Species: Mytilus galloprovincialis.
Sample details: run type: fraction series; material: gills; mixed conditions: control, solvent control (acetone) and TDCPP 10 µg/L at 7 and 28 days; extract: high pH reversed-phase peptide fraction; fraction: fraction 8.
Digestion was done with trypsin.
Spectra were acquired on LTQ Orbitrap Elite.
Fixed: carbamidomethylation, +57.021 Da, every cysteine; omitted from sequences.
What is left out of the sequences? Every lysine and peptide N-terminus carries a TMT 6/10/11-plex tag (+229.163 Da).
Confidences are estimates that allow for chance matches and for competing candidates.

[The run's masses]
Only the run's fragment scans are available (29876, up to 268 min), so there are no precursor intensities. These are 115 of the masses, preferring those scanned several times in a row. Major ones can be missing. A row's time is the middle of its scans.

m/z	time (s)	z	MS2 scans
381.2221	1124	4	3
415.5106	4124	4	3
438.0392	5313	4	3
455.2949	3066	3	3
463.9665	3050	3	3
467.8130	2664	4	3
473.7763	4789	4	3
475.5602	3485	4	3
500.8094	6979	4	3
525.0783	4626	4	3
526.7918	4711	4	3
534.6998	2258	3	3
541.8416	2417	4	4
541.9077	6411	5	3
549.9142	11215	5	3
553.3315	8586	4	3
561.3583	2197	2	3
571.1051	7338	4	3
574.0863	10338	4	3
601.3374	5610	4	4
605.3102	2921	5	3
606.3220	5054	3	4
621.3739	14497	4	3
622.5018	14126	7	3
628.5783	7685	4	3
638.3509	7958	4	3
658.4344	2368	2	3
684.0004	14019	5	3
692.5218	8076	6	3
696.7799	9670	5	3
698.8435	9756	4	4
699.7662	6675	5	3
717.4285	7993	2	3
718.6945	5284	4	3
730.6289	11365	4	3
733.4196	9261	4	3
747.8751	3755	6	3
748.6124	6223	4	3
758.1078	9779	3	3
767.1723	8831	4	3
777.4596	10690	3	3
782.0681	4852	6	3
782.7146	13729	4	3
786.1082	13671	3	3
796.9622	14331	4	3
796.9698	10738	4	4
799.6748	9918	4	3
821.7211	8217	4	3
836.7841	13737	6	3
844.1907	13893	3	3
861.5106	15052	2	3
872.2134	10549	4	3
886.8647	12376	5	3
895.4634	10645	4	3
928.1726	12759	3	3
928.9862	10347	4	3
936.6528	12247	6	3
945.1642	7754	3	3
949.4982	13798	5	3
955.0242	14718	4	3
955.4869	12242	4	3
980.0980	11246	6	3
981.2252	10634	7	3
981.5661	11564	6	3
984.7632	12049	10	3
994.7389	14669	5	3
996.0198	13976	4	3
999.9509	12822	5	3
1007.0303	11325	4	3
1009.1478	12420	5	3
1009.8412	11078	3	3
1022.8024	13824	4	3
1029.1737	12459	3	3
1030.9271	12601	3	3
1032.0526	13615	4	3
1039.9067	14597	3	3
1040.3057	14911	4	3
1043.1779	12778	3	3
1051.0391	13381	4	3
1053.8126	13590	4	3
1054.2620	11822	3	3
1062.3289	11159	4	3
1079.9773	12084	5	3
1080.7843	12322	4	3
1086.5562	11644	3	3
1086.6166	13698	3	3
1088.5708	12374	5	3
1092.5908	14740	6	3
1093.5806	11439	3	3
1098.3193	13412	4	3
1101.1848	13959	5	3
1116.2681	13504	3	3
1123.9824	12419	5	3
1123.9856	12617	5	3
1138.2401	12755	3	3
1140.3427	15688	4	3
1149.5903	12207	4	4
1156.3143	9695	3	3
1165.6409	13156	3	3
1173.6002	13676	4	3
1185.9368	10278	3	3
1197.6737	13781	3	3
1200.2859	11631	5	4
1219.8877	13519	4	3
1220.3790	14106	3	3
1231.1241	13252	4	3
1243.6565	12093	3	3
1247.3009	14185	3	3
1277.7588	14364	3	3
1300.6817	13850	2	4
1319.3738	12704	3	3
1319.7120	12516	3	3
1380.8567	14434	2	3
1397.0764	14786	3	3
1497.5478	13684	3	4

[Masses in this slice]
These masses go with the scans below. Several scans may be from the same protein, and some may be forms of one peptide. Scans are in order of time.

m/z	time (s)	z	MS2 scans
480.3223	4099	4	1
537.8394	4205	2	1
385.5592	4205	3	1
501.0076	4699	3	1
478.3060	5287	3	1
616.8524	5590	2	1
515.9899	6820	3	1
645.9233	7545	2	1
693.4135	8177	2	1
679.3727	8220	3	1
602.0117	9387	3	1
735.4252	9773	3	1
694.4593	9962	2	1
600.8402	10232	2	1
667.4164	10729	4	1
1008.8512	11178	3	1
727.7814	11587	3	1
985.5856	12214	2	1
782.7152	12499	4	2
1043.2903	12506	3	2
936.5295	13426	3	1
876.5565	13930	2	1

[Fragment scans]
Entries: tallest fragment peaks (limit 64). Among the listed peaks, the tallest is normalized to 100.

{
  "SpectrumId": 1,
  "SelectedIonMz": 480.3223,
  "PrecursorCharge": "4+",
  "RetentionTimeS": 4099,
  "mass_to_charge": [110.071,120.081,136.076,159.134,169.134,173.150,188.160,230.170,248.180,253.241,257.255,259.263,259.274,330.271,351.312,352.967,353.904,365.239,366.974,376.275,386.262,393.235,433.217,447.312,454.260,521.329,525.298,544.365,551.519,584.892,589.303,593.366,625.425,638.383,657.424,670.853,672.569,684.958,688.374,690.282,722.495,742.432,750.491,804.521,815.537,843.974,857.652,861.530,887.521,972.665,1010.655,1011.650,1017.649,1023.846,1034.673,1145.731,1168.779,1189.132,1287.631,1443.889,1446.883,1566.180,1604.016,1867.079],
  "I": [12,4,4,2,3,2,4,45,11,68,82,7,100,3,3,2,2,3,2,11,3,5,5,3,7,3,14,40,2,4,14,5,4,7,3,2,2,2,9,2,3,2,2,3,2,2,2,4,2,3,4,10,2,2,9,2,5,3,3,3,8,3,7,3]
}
Interpretation: YKPVAKPAK [probable]
Protein: DnaJ homolog subfamily B member 11 (MGAL_10B002755, A0A8B6DP55)
Peaks accounted for:
ion	m/z
cleaved tag	230.170
y(3)	544.365
y(1)	376.275
b(1)	393.235
y(7)	1168.779
y(7)^2	584.892
imm. Y	136.076
a(1)	365.239
y(5)	972.665
y(2)	447.312
a(2)	722.495
b(5)	1017.649
b(2)	750.491

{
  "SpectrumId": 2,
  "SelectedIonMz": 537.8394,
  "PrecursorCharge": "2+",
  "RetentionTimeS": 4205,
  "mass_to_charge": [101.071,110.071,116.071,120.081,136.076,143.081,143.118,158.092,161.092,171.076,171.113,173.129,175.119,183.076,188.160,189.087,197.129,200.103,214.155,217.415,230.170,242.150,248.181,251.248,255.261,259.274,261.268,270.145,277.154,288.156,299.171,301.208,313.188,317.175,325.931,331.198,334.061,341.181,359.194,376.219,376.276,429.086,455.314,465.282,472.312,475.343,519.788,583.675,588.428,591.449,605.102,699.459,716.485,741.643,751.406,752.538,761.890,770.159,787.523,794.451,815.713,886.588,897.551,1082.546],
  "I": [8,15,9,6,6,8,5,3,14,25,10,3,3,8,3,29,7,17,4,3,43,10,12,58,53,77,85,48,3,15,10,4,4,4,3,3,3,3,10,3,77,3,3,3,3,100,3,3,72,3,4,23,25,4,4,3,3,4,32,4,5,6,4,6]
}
Interpretation: unassigned

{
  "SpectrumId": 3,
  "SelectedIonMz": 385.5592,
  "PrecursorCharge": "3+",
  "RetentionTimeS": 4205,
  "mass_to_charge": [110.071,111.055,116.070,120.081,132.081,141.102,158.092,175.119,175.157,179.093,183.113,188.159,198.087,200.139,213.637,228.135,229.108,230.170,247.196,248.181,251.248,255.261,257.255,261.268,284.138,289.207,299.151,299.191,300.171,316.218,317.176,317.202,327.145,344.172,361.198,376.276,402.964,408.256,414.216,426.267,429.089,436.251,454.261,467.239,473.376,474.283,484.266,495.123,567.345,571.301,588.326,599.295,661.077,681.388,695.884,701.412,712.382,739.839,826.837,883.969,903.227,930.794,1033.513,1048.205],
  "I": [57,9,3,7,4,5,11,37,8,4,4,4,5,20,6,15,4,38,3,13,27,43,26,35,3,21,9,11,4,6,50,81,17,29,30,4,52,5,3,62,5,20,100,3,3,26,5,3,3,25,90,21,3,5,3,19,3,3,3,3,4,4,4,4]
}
Interpretation: SHLLHYR [unlikely]
Protein: Furin (MGAL_10B008195, A0A8B6G9K4), if the peptide is right
Peaks accounted for:
ion	m/z
b(2)	454.261
y(4)	588.326
b(1)	317.202
a(2)	426.267
imm. H	110.071
cleaved tag	230.170
y(1)	175.119
y(4)-NH3	571.301
a(1)	289.207
b(2)-H2O	436.251
y(5)	701.412
y(1)-NH3	158.092
int LHY	414.216
b(3)	567.345

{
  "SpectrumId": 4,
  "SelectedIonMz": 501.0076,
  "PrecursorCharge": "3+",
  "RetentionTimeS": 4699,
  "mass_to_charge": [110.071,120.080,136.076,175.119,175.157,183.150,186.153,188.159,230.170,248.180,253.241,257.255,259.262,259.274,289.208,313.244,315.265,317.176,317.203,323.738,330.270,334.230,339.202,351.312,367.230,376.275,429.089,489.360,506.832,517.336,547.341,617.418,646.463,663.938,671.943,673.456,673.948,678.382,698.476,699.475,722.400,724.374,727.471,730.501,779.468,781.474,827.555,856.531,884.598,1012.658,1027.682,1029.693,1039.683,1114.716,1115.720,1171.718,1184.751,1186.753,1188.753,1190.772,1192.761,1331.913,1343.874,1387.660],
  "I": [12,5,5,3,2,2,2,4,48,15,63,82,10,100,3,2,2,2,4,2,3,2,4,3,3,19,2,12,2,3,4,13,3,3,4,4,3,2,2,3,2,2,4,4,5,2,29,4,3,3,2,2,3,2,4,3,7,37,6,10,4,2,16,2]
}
Interpretation: SKPIQIK [confident]
Protein: Uracil-DNA glycosylase (MGAL_10B085143, A0A8B6EV41)
Peaks accounted for:
ion	m/z
cleaved tag	230.170
y(5)	827.555
y(1)	376.275
y(3)	617.418
y(2)	489.360
b(1)	317.203
y(4)	730.501
b(5)	1012.658
a(2)	646.463
a(1)	289.208
b(4)	884.598
b(5)^2	506.832

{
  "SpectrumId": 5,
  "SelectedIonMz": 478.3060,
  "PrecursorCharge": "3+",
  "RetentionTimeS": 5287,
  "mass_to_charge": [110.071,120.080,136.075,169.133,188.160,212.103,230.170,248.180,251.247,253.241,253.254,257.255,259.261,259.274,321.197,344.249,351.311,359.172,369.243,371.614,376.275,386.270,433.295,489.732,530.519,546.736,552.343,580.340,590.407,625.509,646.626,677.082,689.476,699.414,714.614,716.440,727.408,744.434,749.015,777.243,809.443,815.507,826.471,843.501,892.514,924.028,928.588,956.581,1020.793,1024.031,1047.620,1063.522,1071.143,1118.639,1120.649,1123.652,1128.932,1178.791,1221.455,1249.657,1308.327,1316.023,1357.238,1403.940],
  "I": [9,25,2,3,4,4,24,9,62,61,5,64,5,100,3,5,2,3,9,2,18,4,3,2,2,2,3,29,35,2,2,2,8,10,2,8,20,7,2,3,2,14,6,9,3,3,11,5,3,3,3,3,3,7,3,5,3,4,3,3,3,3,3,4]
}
Interpretation: RPNFVITK [confident]
Protein: Troponin T, fast skeletal muscle (MGAL_10B040486, A0A8B6H8S1)
Peaks accounted for:
ion	m/z
y(3)	590.407
b(3)-NH3	580.340
imm. F	120.080
cleaved tag	230.170
b(4)-NH3	727.408
y(1)	376.275
a(5)	815.507
a(6)	928.588
b(5)	843.501
y(4)	689.476
a(4)	716.440
b(4)	744.434
b(5)-NH3	826.471
b(6)	956.581
b(1)	386.270
int PNF	359.172

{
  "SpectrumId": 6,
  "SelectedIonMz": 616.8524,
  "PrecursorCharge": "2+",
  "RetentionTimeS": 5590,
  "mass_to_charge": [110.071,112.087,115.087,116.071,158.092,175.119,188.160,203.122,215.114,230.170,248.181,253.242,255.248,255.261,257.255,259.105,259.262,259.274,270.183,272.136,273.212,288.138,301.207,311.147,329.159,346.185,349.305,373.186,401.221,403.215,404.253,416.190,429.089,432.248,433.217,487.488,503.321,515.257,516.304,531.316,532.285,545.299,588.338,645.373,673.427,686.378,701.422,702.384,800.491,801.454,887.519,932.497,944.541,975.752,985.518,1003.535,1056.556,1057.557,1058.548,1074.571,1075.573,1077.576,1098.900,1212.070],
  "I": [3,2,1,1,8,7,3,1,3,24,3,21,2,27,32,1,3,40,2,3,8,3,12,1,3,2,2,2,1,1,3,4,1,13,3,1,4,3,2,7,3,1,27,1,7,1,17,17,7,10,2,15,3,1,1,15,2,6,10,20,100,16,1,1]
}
Interpretation: AMVGIVSGGGR [confident]
Protein: Large ribosomal subunit protein uL2 (MGAL_10B002447, A0A8B6C5C7)
Peaks accounted for:
ion	m/z
b(4)	588.338
cleaved tag	230.170
b(5)	701.422
y(8)	702.384
y(10)	932.497
b(2)	432.248
b(1)	301.207
y(9)	801.454
y(1)-NH3	158.092
a(1)	273.212
a(5)	673.427
b(3)	531.316
y(1)	175.119
b(6)	800.491
y(5)-NH3	416.190
a(3)	503.321
y(2)-NH3	215.114
a(2)	404.253
y(6)	532.285
y(5)	433.217
b(8)	944.541
y(4)-NH3	329.159
y(3)-NH3	272.136
y(6)-NH3	515.257
int MVG	288.138
int VGI	270.183
b(7)	887.519
y(4)	346.185
imm. R-NH3	112.087
y(7)	645.373
int MVGI	401.221
int SGGG	259.105

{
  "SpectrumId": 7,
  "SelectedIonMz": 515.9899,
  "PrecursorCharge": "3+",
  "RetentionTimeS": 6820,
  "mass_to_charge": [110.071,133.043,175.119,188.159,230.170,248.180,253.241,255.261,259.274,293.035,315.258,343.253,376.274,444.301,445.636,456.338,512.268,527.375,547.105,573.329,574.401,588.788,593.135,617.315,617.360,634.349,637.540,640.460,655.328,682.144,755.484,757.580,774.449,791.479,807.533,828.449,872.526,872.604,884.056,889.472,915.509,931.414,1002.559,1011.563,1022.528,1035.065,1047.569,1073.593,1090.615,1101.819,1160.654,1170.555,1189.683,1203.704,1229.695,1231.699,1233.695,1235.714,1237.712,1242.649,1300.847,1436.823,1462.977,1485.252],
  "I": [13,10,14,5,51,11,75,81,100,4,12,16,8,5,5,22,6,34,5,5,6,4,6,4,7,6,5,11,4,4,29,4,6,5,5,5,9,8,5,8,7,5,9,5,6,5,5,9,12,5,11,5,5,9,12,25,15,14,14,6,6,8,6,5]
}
Interpretation: LIALDCVKR [confident]
Protein: DUF4476 domain-containing protein (MGAL_10B066560, A0A8B6H7A5)
Peaks accounted for:
ion	m/z
cleaved tag	230.170
b(3)	527.375
b(5)	755.484
b(2)	456.338
b(1)	343.253
y(1)	175.119
a(1)	315.258
y(7)	1090.615
b(4)	640.460
imm. C(cam)	133.043
y(7)-NH3	1073.593
y(8)	1203.704
y(6)-NH3	1002.559
y(5)-NH3	889.472
int CVK	617.360
b(6)	915.509
y(4)-NH3	774.449
y(4)	791.479

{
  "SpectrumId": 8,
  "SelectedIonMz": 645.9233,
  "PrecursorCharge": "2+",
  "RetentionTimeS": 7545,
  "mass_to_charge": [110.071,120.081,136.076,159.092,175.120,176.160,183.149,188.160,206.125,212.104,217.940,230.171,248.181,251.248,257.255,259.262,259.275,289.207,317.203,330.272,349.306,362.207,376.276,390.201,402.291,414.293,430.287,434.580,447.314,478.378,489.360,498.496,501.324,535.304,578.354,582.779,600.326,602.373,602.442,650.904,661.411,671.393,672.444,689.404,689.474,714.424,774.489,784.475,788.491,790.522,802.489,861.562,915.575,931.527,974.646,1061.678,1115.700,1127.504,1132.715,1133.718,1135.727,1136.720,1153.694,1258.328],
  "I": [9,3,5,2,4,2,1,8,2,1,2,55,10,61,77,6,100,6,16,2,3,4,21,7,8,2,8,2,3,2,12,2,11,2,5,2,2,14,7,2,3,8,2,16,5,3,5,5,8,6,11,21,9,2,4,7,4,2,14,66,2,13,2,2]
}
Interpretation: SIATSLLK [confident]
Protein: 15-hydroxyprostaglandin dehydrogenase [NAD(+)] (MGAL_10B038608, A0A8B6H3X7)
Peaks accounted for:
ion	m/z
cleaved tag	230.171
y(1)	376.276
y(6)	861.562
b(1)	317.203
b(5)	689.404
b(4)	602.373
y(2)	489.360
b(6)	802.489
b(3)	501.324
b(7)	915.575
b(5)-H2O	671.393
b(2)	430.287
a(2)	402.291
y(3)	602.442
y(5)	790.522
a(1)	289.207
a(6)	774.489
b(6)-H2O	784.475
y(4)	689.474
y(7)	974.646
a(5)	661.411
y(4)-NH3	672.444

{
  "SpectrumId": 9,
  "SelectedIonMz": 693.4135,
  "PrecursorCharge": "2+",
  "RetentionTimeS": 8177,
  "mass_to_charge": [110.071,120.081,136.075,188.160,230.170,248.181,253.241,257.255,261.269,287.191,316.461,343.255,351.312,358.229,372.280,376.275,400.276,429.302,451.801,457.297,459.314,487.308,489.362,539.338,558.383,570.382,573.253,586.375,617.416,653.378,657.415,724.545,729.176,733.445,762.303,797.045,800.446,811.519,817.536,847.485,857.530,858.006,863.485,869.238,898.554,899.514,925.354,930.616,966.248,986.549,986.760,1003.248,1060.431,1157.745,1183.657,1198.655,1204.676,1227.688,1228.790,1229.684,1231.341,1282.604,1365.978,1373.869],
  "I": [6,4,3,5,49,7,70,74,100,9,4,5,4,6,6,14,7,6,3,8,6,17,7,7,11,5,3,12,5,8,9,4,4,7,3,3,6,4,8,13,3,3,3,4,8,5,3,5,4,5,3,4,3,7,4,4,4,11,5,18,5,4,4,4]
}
Interpretation: GLSVFNYK [confident]
Protein: PAN2 (A0A126Q9B5)
Peaks accounted for:
ion	m/z
cleaved tag	230.170
b(3)	487.308
y(1)	376.275
b(6)	847.485
b(4)	586.375
a(4)	558.383
b(1)	287.191
y(3)	653.378
b(2)	400.276
y(2)	539.338
b(5)	733.445
a(2)	372.280
a(3)	459.314
y(4)	800.446
y(5)	899.514
y(6)	986.549
imm. F	120.081
imm. Y	136.075

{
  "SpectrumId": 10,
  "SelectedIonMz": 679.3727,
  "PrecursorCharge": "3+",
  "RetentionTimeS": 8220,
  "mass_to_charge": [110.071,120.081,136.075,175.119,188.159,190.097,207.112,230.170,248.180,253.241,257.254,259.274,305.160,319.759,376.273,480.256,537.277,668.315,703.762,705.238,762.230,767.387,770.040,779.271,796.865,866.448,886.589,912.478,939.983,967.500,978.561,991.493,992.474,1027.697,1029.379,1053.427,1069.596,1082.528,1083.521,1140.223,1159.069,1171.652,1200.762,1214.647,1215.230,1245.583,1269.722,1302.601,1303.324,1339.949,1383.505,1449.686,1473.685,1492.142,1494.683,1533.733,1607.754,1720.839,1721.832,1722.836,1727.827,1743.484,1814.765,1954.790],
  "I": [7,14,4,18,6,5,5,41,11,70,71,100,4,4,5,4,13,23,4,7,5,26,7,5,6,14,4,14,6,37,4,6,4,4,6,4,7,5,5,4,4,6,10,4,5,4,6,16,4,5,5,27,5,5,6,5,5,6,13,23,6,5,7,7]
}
Interpretation: KFGYDTVVMGASFR [confident]
Protein: Transaldolase (MGAL_10B014335, A0A8B6FQW6)
Peaks accounted for:
ion	m/z
cleaved tag	230.170
y(9)	967.500
y(13)	1449.686
y(7)	767.387
y(6)	668.315
y(1)	175.119
y(12)	1302.601
imm. F	120.081
y(8)	866.448
y(5)	537.277
b(5)	1069.596
b(7)	1269.722
y(10)	1082.528
imm. Y	136.075
y(11)	1245.583
y(2)-NH3	305.160
y(4)	480.256

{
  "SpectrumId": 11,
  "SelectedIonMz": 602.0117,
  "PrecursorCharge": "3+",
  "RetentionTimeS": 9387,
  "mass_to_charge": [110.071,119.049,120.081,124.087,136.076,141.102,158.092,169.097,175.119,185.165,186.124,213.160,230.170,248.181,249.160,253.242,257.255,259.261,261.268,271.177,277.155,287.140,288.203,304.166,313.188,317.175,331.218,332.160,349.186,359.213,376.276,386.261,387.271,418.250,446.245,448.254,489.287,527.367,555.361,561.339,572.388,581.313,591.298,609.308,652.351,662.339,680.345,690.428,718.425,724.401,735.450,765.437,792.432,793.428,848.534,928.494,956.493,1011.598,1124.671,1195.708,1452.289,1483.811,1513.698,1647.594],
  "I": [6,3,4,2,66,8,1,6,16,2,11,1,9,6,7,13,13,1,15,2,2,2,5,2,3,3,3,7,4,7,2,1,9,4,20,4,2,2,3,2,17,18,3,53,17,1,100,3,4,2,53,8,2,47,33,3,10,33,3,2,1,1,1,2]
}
Interpretation: unassigned

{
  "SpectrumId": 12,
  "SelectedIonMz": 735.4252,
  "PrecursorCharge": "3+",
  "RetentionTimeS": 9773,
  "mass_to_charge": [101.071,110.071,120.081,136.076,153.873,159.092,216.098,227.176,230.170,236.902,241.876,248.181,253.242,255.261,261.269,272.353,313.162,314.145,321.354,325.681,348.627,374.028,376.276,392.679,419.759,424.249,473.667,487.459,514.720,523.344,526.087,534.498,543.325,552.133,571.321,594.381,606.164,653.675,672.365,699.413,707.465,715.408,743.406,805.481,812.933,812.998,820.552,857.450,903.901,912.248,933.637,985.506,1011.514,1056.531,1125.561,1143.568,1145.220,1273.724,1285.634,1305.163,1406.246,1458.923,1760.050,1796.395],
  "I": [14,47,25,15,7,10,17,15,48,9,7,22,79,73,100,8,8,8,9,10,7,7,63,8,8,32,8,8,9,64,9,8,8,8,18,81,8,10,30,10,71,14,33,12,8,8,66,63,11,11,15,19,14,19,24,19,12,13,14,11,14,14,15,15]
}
Interpretation: GHFTANQASQILLAFK [confident]
Protein: DUF4476 domain-containing protein (MGAL_10B066560, A0A8B6H7A5)
Peaks accounted for:
ion	m/z
y(3)	594.381
y(4)	707.465
y(5)	820.552
y(2)	523.344
b(6)	857.450
y(1)	376.276
cleaved tag	230.170
imm. H	110.071
b(5)	743.406
b(2)	424.249
b(4)	672.365
imm. F	120.081
b(9)-H2O	1125.561
b(9)	1143.568
b(8)	1056.531
b(7)	985.506
b(3)	571.321
int SQ	216.098
y(6)	933.637
int IL	227.176
a(5)	715.408
imm. Q	101.071
a(3)	543.325
int ANQ	314.145

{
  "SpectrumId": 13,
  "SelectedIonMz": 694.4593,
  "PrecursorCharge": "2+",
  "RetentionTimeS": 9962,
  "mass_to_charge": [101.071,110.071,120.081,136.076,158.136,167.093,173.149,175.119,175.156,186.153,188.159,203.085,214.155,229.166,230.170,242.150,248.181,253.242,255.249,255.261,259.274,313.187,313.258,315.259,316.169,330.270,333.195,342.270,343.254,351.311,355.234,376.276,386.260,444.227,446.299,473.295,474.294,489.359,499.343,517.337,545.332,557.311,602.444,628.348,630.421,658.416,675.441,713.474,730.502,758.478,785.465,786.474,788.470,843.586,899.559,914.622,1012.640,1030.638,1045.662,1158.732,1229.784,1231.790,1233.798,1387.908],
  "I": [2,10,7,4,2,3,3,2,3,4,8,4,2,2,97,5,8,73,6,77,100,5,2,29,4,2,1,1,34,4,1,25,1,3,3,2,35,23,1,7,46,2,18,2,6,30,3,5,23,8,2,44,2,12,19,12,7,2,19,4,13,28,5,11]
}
Interpretation: IMAIQILK [confident]
Protein: DUF4476 domain-containing protein (MGAL_10B066560, A0A8B6H7A5)
Peaks accounted for:
ion	m/z
cleaved tag	230.170
b(3)	545.332
b(5)	786.474
b(2)	474.294
b(1)	343.254
b(4)	658.416
a(1)	315.259
y(1)	376.276
y(4)	730.502
y(2)	489.359
y(7)	1045.662
b(6)	899.559
y(3)	602.444
y(5)	843.586
y(6)	914.622
prec	1387.908
a(5)	758.478
a(3)	517.337
b(7)	1012.640
a(4)	630.421
y(4)-NH3	713.474
int IQ	242.150
int AIQ	313.187
int MAI	316.169
int MA	203.085
int MAIQ	444.227
a(2)	446.299
int IQ-CO	214.155
imm. Q	101.071
int IQI	355.234

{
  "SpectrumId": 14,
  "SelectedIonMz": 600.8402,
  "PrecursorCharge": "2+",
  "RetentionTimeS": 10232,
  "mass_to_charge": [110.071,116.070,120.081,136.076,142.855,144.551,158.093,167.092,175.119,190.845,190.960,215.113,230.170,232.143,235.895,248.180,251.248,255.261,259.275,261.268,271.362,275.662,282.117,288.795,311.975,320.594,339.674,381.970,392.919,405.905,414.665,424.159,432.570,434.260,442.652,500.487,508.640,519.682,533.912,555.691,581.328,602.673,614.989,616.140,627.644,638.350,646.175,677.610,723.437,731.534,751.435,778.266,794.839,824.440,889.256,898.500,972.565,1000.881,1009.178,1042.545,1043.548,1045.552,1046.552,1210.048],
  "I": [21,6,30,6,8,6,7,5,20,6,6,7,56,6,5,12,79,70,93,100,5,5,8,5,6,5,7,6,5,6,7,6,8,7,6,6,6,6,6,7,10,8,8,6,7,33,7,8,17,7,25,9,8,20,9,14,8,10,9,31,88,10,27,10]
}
Interpretation: FGFGIFAGR [confident]
Protein: Dual oxidase maturation factor 1 (MGAL_10B023686, A0A8B6CAD3)
Peaks accounted for:
ion	m/z
cleaved tag	230.170
b(4)	638.350
imm. F	120.081
b(5)	751.435
y(8)	824.440
y(1)	175.119
a(5)	723.437
b(6)	898.500
b(3)	581.328
b(2)	434.260
y(2)-NH3	215.113
y(1)-NH3	158.093
y(2)	232.143

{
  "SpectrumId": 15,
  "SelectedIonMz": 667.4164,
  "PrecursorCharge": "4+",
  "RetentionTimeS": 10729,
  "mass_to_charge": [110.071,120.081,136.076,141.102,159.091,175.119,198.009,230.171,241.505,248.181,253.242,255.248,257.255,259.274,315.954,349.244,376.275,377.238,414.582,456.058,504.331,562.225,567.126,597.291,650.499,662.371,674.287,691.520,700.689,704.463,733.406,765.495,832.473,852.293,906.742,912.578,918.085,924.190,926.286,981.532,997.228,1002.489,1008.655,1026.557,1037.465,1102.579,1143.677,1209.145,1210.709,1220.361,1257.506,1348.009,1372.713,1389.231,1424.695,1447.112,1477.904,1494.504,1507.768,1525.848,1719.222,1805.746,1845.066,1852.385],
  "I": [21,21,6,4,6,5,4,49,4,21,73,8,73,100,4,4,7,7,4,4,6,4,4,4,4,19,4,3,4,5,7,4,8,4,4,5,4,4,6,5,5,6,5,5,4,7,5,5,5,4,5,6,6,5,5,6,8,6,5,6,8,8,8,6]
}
Interpretation: FAVDAVKLENLFKQK [probable]
Protein: Transaldolase (MGAL_10B014335, A0A8B6FQW6)
Peaks accounted for:
ion	m/z
cleaved tag	230.171
imm. F	120.081
b(4)	662.371
y(8)	1477.904
b(6)	832.473
y(1)	376.275
b(5)	733.406
b(1)	377.238
y(2)	504.331
y(4)	1008.655
y(9)^2	918.085
a(1)	349.244

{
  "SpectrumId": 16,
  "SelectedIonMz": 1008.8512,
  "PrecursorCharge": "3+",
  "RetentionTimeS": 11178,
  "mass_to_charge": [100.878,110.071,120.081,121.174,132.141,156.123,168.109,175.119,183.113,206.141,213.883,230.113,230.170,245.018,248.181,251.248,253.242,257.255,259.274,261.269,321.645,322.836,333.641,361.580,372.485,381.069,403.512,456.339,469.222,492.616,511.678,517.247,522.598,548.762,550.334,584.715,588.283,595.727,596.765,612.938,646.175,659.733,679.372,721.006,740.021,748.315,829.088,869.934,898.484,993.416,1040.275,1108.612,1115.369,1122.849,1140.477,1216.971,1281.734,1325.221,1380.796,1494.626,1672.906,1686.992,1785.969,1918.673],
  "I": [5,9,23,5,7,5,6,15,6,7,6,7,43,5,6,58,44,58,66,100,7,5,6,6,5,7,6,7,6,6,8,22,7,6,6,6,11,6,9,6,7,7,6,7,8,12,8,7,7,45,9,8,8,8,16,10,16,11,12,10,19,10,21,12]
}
Interpretation: GDDACSTGFVIEYVSKGTEVYLR [confident]
Protein: Putative C1q domain containing protein MgC1q44 (MgC1q44, F0V481)
Peaks accounted for:
ion	m/z
b(8)	993.416
cleaved tag	230.170
imm. F	120.081
b(3)	517.247
y(13)	1785.969
y(12)	1672.906
b(9)	1140.477
y(9)	1281.734
y(1)	175.119
y(10)	1380.796
b(5)	748.315
b(4)	588.283
y(5)	679.372
y(4)	550.334

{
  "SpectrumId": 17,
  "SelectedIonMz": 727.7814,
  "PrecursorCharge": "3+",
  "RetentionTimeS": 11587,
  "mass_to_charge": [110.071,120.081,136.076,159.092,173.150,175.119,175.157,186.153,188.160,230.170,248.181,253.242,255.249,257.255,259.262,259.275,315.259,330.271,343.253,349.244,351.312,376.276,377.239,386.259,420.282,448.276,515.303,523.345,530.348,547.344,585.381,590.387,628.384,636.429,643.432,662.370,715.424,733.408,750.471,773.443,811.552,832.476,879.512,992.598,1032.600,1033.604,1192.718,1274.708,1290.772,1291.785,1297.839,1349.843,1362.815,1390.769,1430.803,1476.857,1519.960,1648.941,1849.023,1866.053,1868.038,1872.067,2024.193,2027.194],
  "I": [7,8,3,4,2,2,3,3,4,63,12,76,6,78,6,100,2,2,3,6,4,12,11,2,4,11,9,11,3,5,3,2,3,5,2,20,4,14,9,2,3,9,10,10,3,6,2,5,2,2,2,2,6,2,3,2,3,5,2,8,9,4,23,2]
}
Compared with scan 15, this peptide measures about 485.31 Da lighter. The peaks in common include scan 15's b(1), b(4), b(5), b(6) and y(1). Shifted by that mass: scan 15's y(4) to 523.345 (y(2) here), y(8) to 992.598 (y(6) here).
Interpretation: FAVDAVKLENLFK [confident]
Protein: Transaldolase (MGAL_10B014335, A0A8B6FQW6)
Peaks accounted for:
ion	m/z
cleaved tag	230.170
b(4)	662.370
b(5)	733.408
y(1)	376.276
b(2)	448.276
b(1)	377.239
y(2)	523.345
y(6)	992.598
y(5)	879.512
b(6)	832.476
y(4)	750.471
imm. F	120.081
a(1)	349.244
b(3)	547.344
y(3)	636.429
a(2)	420.282
y(9)	1519.960

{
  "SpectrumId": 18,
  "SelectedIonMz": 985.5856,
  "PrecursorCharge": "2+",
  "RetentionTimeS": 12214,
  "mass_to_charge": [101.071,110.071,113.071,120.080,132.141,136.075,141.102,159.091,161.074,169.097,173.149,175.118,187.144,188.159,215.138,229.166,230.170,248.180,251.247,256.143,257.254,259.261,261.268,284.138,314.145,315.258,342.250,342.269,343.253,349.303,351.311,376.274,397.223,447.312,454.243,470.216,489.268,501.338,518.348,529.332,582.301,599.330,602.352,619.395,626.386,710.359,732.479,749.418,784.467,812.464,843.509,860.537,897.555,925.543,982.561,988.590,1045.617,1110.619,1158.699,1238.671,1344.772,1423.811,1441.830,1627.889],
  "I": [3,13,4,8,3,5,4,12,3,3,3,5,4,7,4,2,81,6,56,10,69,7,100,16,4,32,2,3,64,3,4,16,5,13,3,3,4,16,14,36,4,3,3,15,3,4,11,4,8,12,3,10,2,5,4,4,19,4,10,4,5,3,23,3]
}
Interpretation: LWPWLGQQLTAAK [confident]
Protein: a variant or close relative of Thiaminase-2/PQQC domain-containing protein (MGAL_10B076384, A0A8B6FHG0)
Peaks accounted for:
ion	m/z
cleaved tag	230.170
b(1)	343.253
b(2)	529.332
a(1)	315.258
y(11)	1441.830
y(8)	1045.617
y(1)	376.274
int WP	284.138
a(2)	501.338
y(4)	619.395
y(3)	518.348
y(2)	447.312
b(4)	812.464
imm. W	159.091
y(5)	732.479
int WP-CO	256.143
y(6)	860.537
y(9)	1158.699
a(4)	784.467
b(5)	925.543
int PWL	397.223
y(10)	1344.772
int PWLGQQ	710.359
int LT-CO	187.144
int LT	215.138
int GQQ	314.145
int PWLGQ	582.301
b(6)	982.561
y(7)	988.590
b(7)	1110.619
b(8)	1238.671
y(11)-H2O	1423.811
int WPW	470.216
imm. Q	101.071
int PWLG	454.243
b(3)	626.386
y(6)-NH3	843.509
a(5)	897.555

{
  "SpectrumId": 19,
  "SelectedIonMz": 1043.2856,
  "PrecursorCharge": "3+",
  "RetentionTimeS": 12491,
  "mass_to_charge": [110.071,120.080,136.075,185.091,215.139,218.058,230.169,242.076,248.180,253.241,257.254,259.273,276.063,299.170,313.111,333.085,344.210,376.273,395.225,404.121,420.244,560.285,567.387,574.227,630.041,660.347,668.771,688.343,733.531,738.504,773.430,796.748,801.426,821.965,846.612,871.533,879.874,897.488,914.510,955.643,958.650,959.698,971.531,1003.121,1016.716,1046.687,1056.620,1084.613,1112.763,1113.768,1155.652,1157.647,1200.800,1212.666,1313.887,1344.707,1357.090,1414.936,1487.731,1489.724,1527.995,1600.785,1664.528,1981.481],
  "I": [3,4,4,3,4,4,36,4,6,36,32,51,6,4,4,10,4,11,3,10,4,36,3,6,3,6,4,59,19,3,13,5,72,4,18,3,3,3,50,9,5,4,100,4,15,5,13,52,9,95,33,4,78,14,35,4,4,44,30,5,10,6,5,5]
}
Interpretation: NTDQILGLAGCDLLTISPGLLKK [confident]
Protein: Transaldolase (MGAL_10B014335, A0A8B6FQW6)
Peaks accounted for:
ion	m/z
b(7)	971.531
y(6)	1113.768
y(7)	1200.800
b(5)	801.426
b(4)	688.343
b(8)	1084.613
b(6)	914.510
y(9)	1414.936
b(3)	560.285
cleaved tag	230.169
y(8)	1313.887
b(9)	1155.652
b(12)	1487.731
y(2)	733.531
y(3)	846.612
y(5)	1016.716
b(10)	1212.666
a(5)	773.430
a(8)	1056.620
y(1)	376.273
int AGCD	404.121
int GCD	333.085
a(4)	660.347
int CD	276.063
int GC	218.058
b(1)	344.210
int LT	215.139
y(4)	959.698
int GLAG	299.170
int PGLLK	738.504
b(6)-NH3	897.488
int SP	185.091

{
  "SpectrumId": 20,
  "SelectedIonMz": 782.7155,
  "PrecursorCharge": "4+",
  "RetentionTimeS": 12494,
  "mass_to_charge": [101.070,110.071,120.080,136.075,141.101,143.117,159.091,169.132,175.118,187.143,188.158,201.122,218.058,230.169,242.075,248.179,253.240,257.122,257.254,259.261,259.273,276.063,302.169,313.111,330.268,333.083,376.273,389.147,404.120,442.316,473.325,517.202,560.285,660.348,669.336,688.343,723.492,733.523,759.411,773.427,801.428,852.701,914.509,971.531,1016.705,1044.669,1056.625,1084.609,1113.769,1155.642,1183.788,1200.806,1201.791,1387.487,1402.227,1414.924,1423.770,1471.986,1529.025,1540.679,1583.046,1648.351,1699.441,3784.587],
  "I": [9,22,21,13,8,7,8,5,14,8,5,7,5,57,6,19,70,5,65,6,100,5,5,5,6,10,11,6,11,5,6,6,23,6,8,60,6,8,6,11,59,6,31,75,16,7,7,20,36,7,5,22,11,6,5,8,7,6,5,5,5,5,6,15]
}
The same neutral mass as scan 19, at another charge and at about the same time. The peaks in common include scan 19's b(8), b(9), y(1), y(2), y(5), y(6), y(7) and y(9).
Interpretation: NTDQILGLAGCDLLTISPGLLKK [confident]
Protein: Transaldolase (MGAL_10B014335, A0A8B6FQW6)
Peaks accounted for:
ion	m/z
b(7)	971.531
b(4)	688.343
b(5)	801.428
cleaved tag	230.169
y(6)	1113.769
b(6)	914.509
b(3)	560.285
y(7)	1200.806
b(8)	1084.609
y(5)	1016.705
a(5)	773.427
y(1)	376.273
int AGCD	404.120
int GCD	333.083
imm. Q	101.070
y(9)	1414.924
y(2)	733.523
a(8)	1056.625
b(9)	1155.642
int CDL	389.147
a(4)	660.348
int TIS	302.169
y(7)-NH3	1183.788

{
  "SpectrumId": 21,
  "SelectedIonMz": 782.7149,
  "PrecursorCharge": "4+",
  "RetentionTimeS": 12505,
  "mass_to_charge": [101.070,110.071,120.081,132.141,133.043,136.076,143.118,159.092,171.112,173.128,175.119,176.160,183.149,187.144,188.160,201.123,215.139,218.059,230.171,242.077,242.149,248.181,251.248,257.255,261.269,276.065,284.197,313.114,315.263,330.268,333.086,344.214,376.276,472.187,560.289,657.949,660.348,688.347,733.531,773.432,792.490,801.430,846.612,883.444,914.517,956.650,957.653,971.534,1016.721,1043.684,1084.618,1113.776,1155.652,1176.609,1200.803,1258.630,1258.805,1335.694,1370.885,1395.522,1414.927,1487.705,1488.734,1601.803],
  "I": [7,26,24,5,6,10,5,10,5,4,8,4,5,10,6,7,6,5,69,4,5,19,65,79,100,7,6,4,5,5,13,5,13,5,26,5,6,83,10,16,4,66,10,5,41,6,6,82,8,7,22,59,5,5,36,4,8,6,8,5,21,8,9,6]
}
Same precursor as scan 20 and at about the same time. Shared peaks include that scan's b(8), b(9), y(1), y(2), y(5), y(6), y(7) and y(9).
Interpretation: NTDQILGLAGCDLLTISPGLLKK [confident]
Protein: Transaldolase (MGAL_10B014335, A0A8B6FQW6)
Peaks accounted for:
ion	m/z
b(4)	688.347
b(7)	971.534
cleaved tag	230.171
b(5)	801.430
y(6)	1113.776
b(6)	914.517
y(7)	1200.803
b(3)	560.289
b(8)	1084.618
y(9)	1414.927
a(5)	773.432
y(1)	376.276
int GCD	333.086
int LT-CO	187.144
y(2)	733.531
y(3)	846.612
y(5)	1016.721
imm. Q	101.070
int IS	201.123
int CD	276.065
int ILG	284.197
int LT	215.139
imm. C(cam)	133.043
a(4)	660.348
b(9)	1155.652
int GC	218.059
int LG-CO	143.118
int QI	242.149
int LG	171.112
b(1)	344.214
int IS-CO	173.128

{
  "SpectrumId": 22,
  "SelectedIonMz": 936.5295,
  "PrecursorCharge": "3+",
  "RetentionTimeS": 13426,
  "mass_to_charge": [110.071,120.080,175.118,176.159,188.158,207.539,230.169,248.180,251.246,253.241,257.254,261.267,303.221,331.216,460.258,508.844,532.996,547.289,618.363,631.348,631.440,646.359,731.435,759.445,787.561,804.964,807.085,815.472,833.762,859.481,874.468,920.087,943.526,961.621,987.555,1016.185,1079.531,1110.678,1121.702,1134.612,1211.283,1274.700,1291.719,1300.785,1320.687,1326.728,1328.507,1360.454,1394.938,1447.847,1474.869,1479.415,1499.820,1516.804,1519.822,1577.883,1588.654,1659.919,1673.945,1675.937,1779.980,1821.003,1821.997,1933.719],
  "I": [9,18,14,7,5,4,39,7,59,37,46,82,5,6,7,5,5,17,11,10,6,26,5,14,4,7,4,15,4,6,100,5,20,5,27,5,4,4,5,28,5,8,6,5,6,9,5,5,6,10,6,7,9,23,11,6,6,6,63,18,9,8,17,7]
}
Interpretation: TESVLDLFPEFKQAIGGLQTR [confident]
Protein: Putative C1q domain containing protein MgC1q44 (MgC1q44, F0V481)
Peaks accounted for:
ion	m/z
b(6)	874.468
y(13)	1673.945
cleaved tag	230.169
b(8)	1134.612
b(7)	987.555
b(4)	646.359
y(9)	943.526
imm. F	120.080
b(3)	547.289
y(8)	815.472
b(5)	759.445
y(1)	175.118
a(4)	618.363
y(11)	1447.847
y(6)	631.348
y(14)	1821.003
b(2)	460.258
int PEFKQ	859.481
b(1)	331.216
a(1)	303.221
y(10)	1300.785

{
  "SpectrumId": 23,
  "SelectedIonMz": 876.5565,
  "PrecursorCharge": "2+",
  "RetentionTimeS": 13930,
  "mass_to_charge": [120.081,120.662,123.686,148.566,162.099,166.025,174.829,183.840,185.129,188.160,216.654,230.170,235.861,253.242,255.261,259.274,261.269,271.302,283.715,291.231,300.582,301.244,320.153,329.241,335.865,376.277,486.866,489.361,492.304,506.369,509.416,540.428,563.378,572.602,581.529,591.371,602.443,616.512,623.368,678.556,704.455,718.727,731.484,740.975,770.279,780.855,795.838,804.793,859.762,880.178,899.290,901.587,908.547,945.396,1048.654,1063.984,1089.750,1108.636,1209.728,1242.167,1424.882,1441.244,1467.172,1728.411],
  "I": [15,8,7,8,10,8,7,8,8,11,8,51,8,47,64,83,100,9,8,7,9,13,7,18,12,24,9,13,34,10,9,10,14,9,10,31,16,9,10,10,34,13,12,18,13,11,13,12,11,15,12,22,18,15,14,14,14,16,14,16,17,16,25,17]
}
Interpretation: VYVLFGLEILK [confident]
Protein: Transaldolase (MGAL_10B014335, A0A8B6FQW6)
Peaks accounted for:
ion	m/z
cleaved tag	230.170
b(2)	492.304
b(4)	704.455
b(3)	591.371
y(1)	376.277
y(6)	901.587
b(1)	329.241
b(6)	908.547
y(3)	602.443
imm. F	120.081
a(3)	563.378
y(7)	1048.654
a(1)	301.244
y(2)	489.361
y(4)	731.484

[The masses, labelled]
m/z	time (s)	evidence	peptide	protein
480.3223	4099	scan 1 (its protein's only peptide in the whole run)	YKPVAKPAK	DnaJ homolog subfamily B member 11 (A0A8B6DP55) (rests on one peptide)
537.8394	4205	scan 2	unlabelled	-
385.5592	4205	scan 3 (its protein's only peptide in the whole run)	SHLLHYR (only a guess)	Furin (A0A8B6G9K4), if the peptide is right (rests on one peptide)
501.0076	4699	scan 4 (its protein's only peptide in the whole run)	SKPIQIK	Uracil-DNA glycosylase (A0A8B6EV41) (rests on one peptide)
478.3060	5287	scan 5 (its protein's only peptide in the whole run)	RPNFVITK	Troponin T, fast skeletal muscle (A0A8B6H8S1) (rests on one peptide)
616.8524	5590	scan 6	AMVGIVSGGGR	Large ribosomal subunit protein uL2 (A0A8B6C5C7)
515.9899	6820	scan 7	LIALDCVKR	DUF4476 domain-containing protein (A0A8B6H7A5)
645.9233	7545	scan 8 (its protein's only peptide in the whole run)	SIATSLLK	15-hydroxyprostaglandin dehydrogenase [NAD(+)] (A0A8B6H3X7) (rests on one peptide)
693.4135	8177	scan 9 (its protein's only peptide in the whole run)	GLSVFNYK	PAN2 (A0A126Q9B5) (rests on one peptide)
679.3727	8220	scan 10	KFGYDTVVMGASFR	Transaldolase (A0A8B6FQW6)
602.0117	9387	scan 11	unlabelled	-
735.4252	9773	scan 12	GHFTANQASQILLAFK	DUF4476 domain-containing protein (A0A8B6H7A5)
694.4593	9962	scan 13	IMAIQILK	DUF4476 domain-containing protein (A0A8B6H7A5)
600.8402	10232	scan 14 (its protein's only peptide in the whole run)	FGFGIFAGR	Dual oxidase maturation factor 1 (A0A8B6CAD3) (rests on one peptide)
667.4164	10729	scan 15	FAVDAVKLENLFKQK	Transaldolase (A0A8B6FQW6)
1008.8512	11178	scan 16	GDDACSTGFVIEYVSKGTEVYLR	MgC1q44
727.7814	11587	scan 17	FAVDAVKLENLFK	Transaldolase (A0A8B6FQW6)
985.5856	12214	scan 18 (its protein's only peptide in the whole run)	LWPWLGQQLTAAK	a variant or close relative of Thiaminase-2/PQQC domain-containing protein (A0A8B6FHG0) (rests on one peptide)
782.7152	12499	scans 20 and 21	NTDQILGLAGCDLLTISPGLLKK	Transaldolase (A0A8B6FQW6)
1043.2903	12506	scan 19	NTDQILGLAGCDLLTISPGLLKK	Transaldolase (A0A8B6FQW6)
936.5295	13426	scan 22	TESVLDLFPEFKQAIGGLQTR	MgC1q44
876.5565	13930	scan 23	VYVLFGLEILK	Transaldolase (A0A8B6FQW6)

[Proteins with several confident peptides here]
- Scans 7, 12 and 13: 3 peptides of DUF4476 domain-containing protein (MGAL_10B066560, A0A8B6H7A5). These scans cover residues 37-52, 90-98 and 123-130 of its 258 residues.
- Scans 10, 15, 17, 19, 20, 21 and 23: 5 peptides of Transaldolase (MGAL_10B014335, A0A8B6FQW6). These scans cover residues 86-96, 225-261 and 314-328 of its 330 residues.
- Scans 16 and 22: 2 peptides of Putative C1q domain containing protein MgC1q44 (MgC1q44, F0V481). These scans cover residues 18-38 and 165-187 of its 214 residues.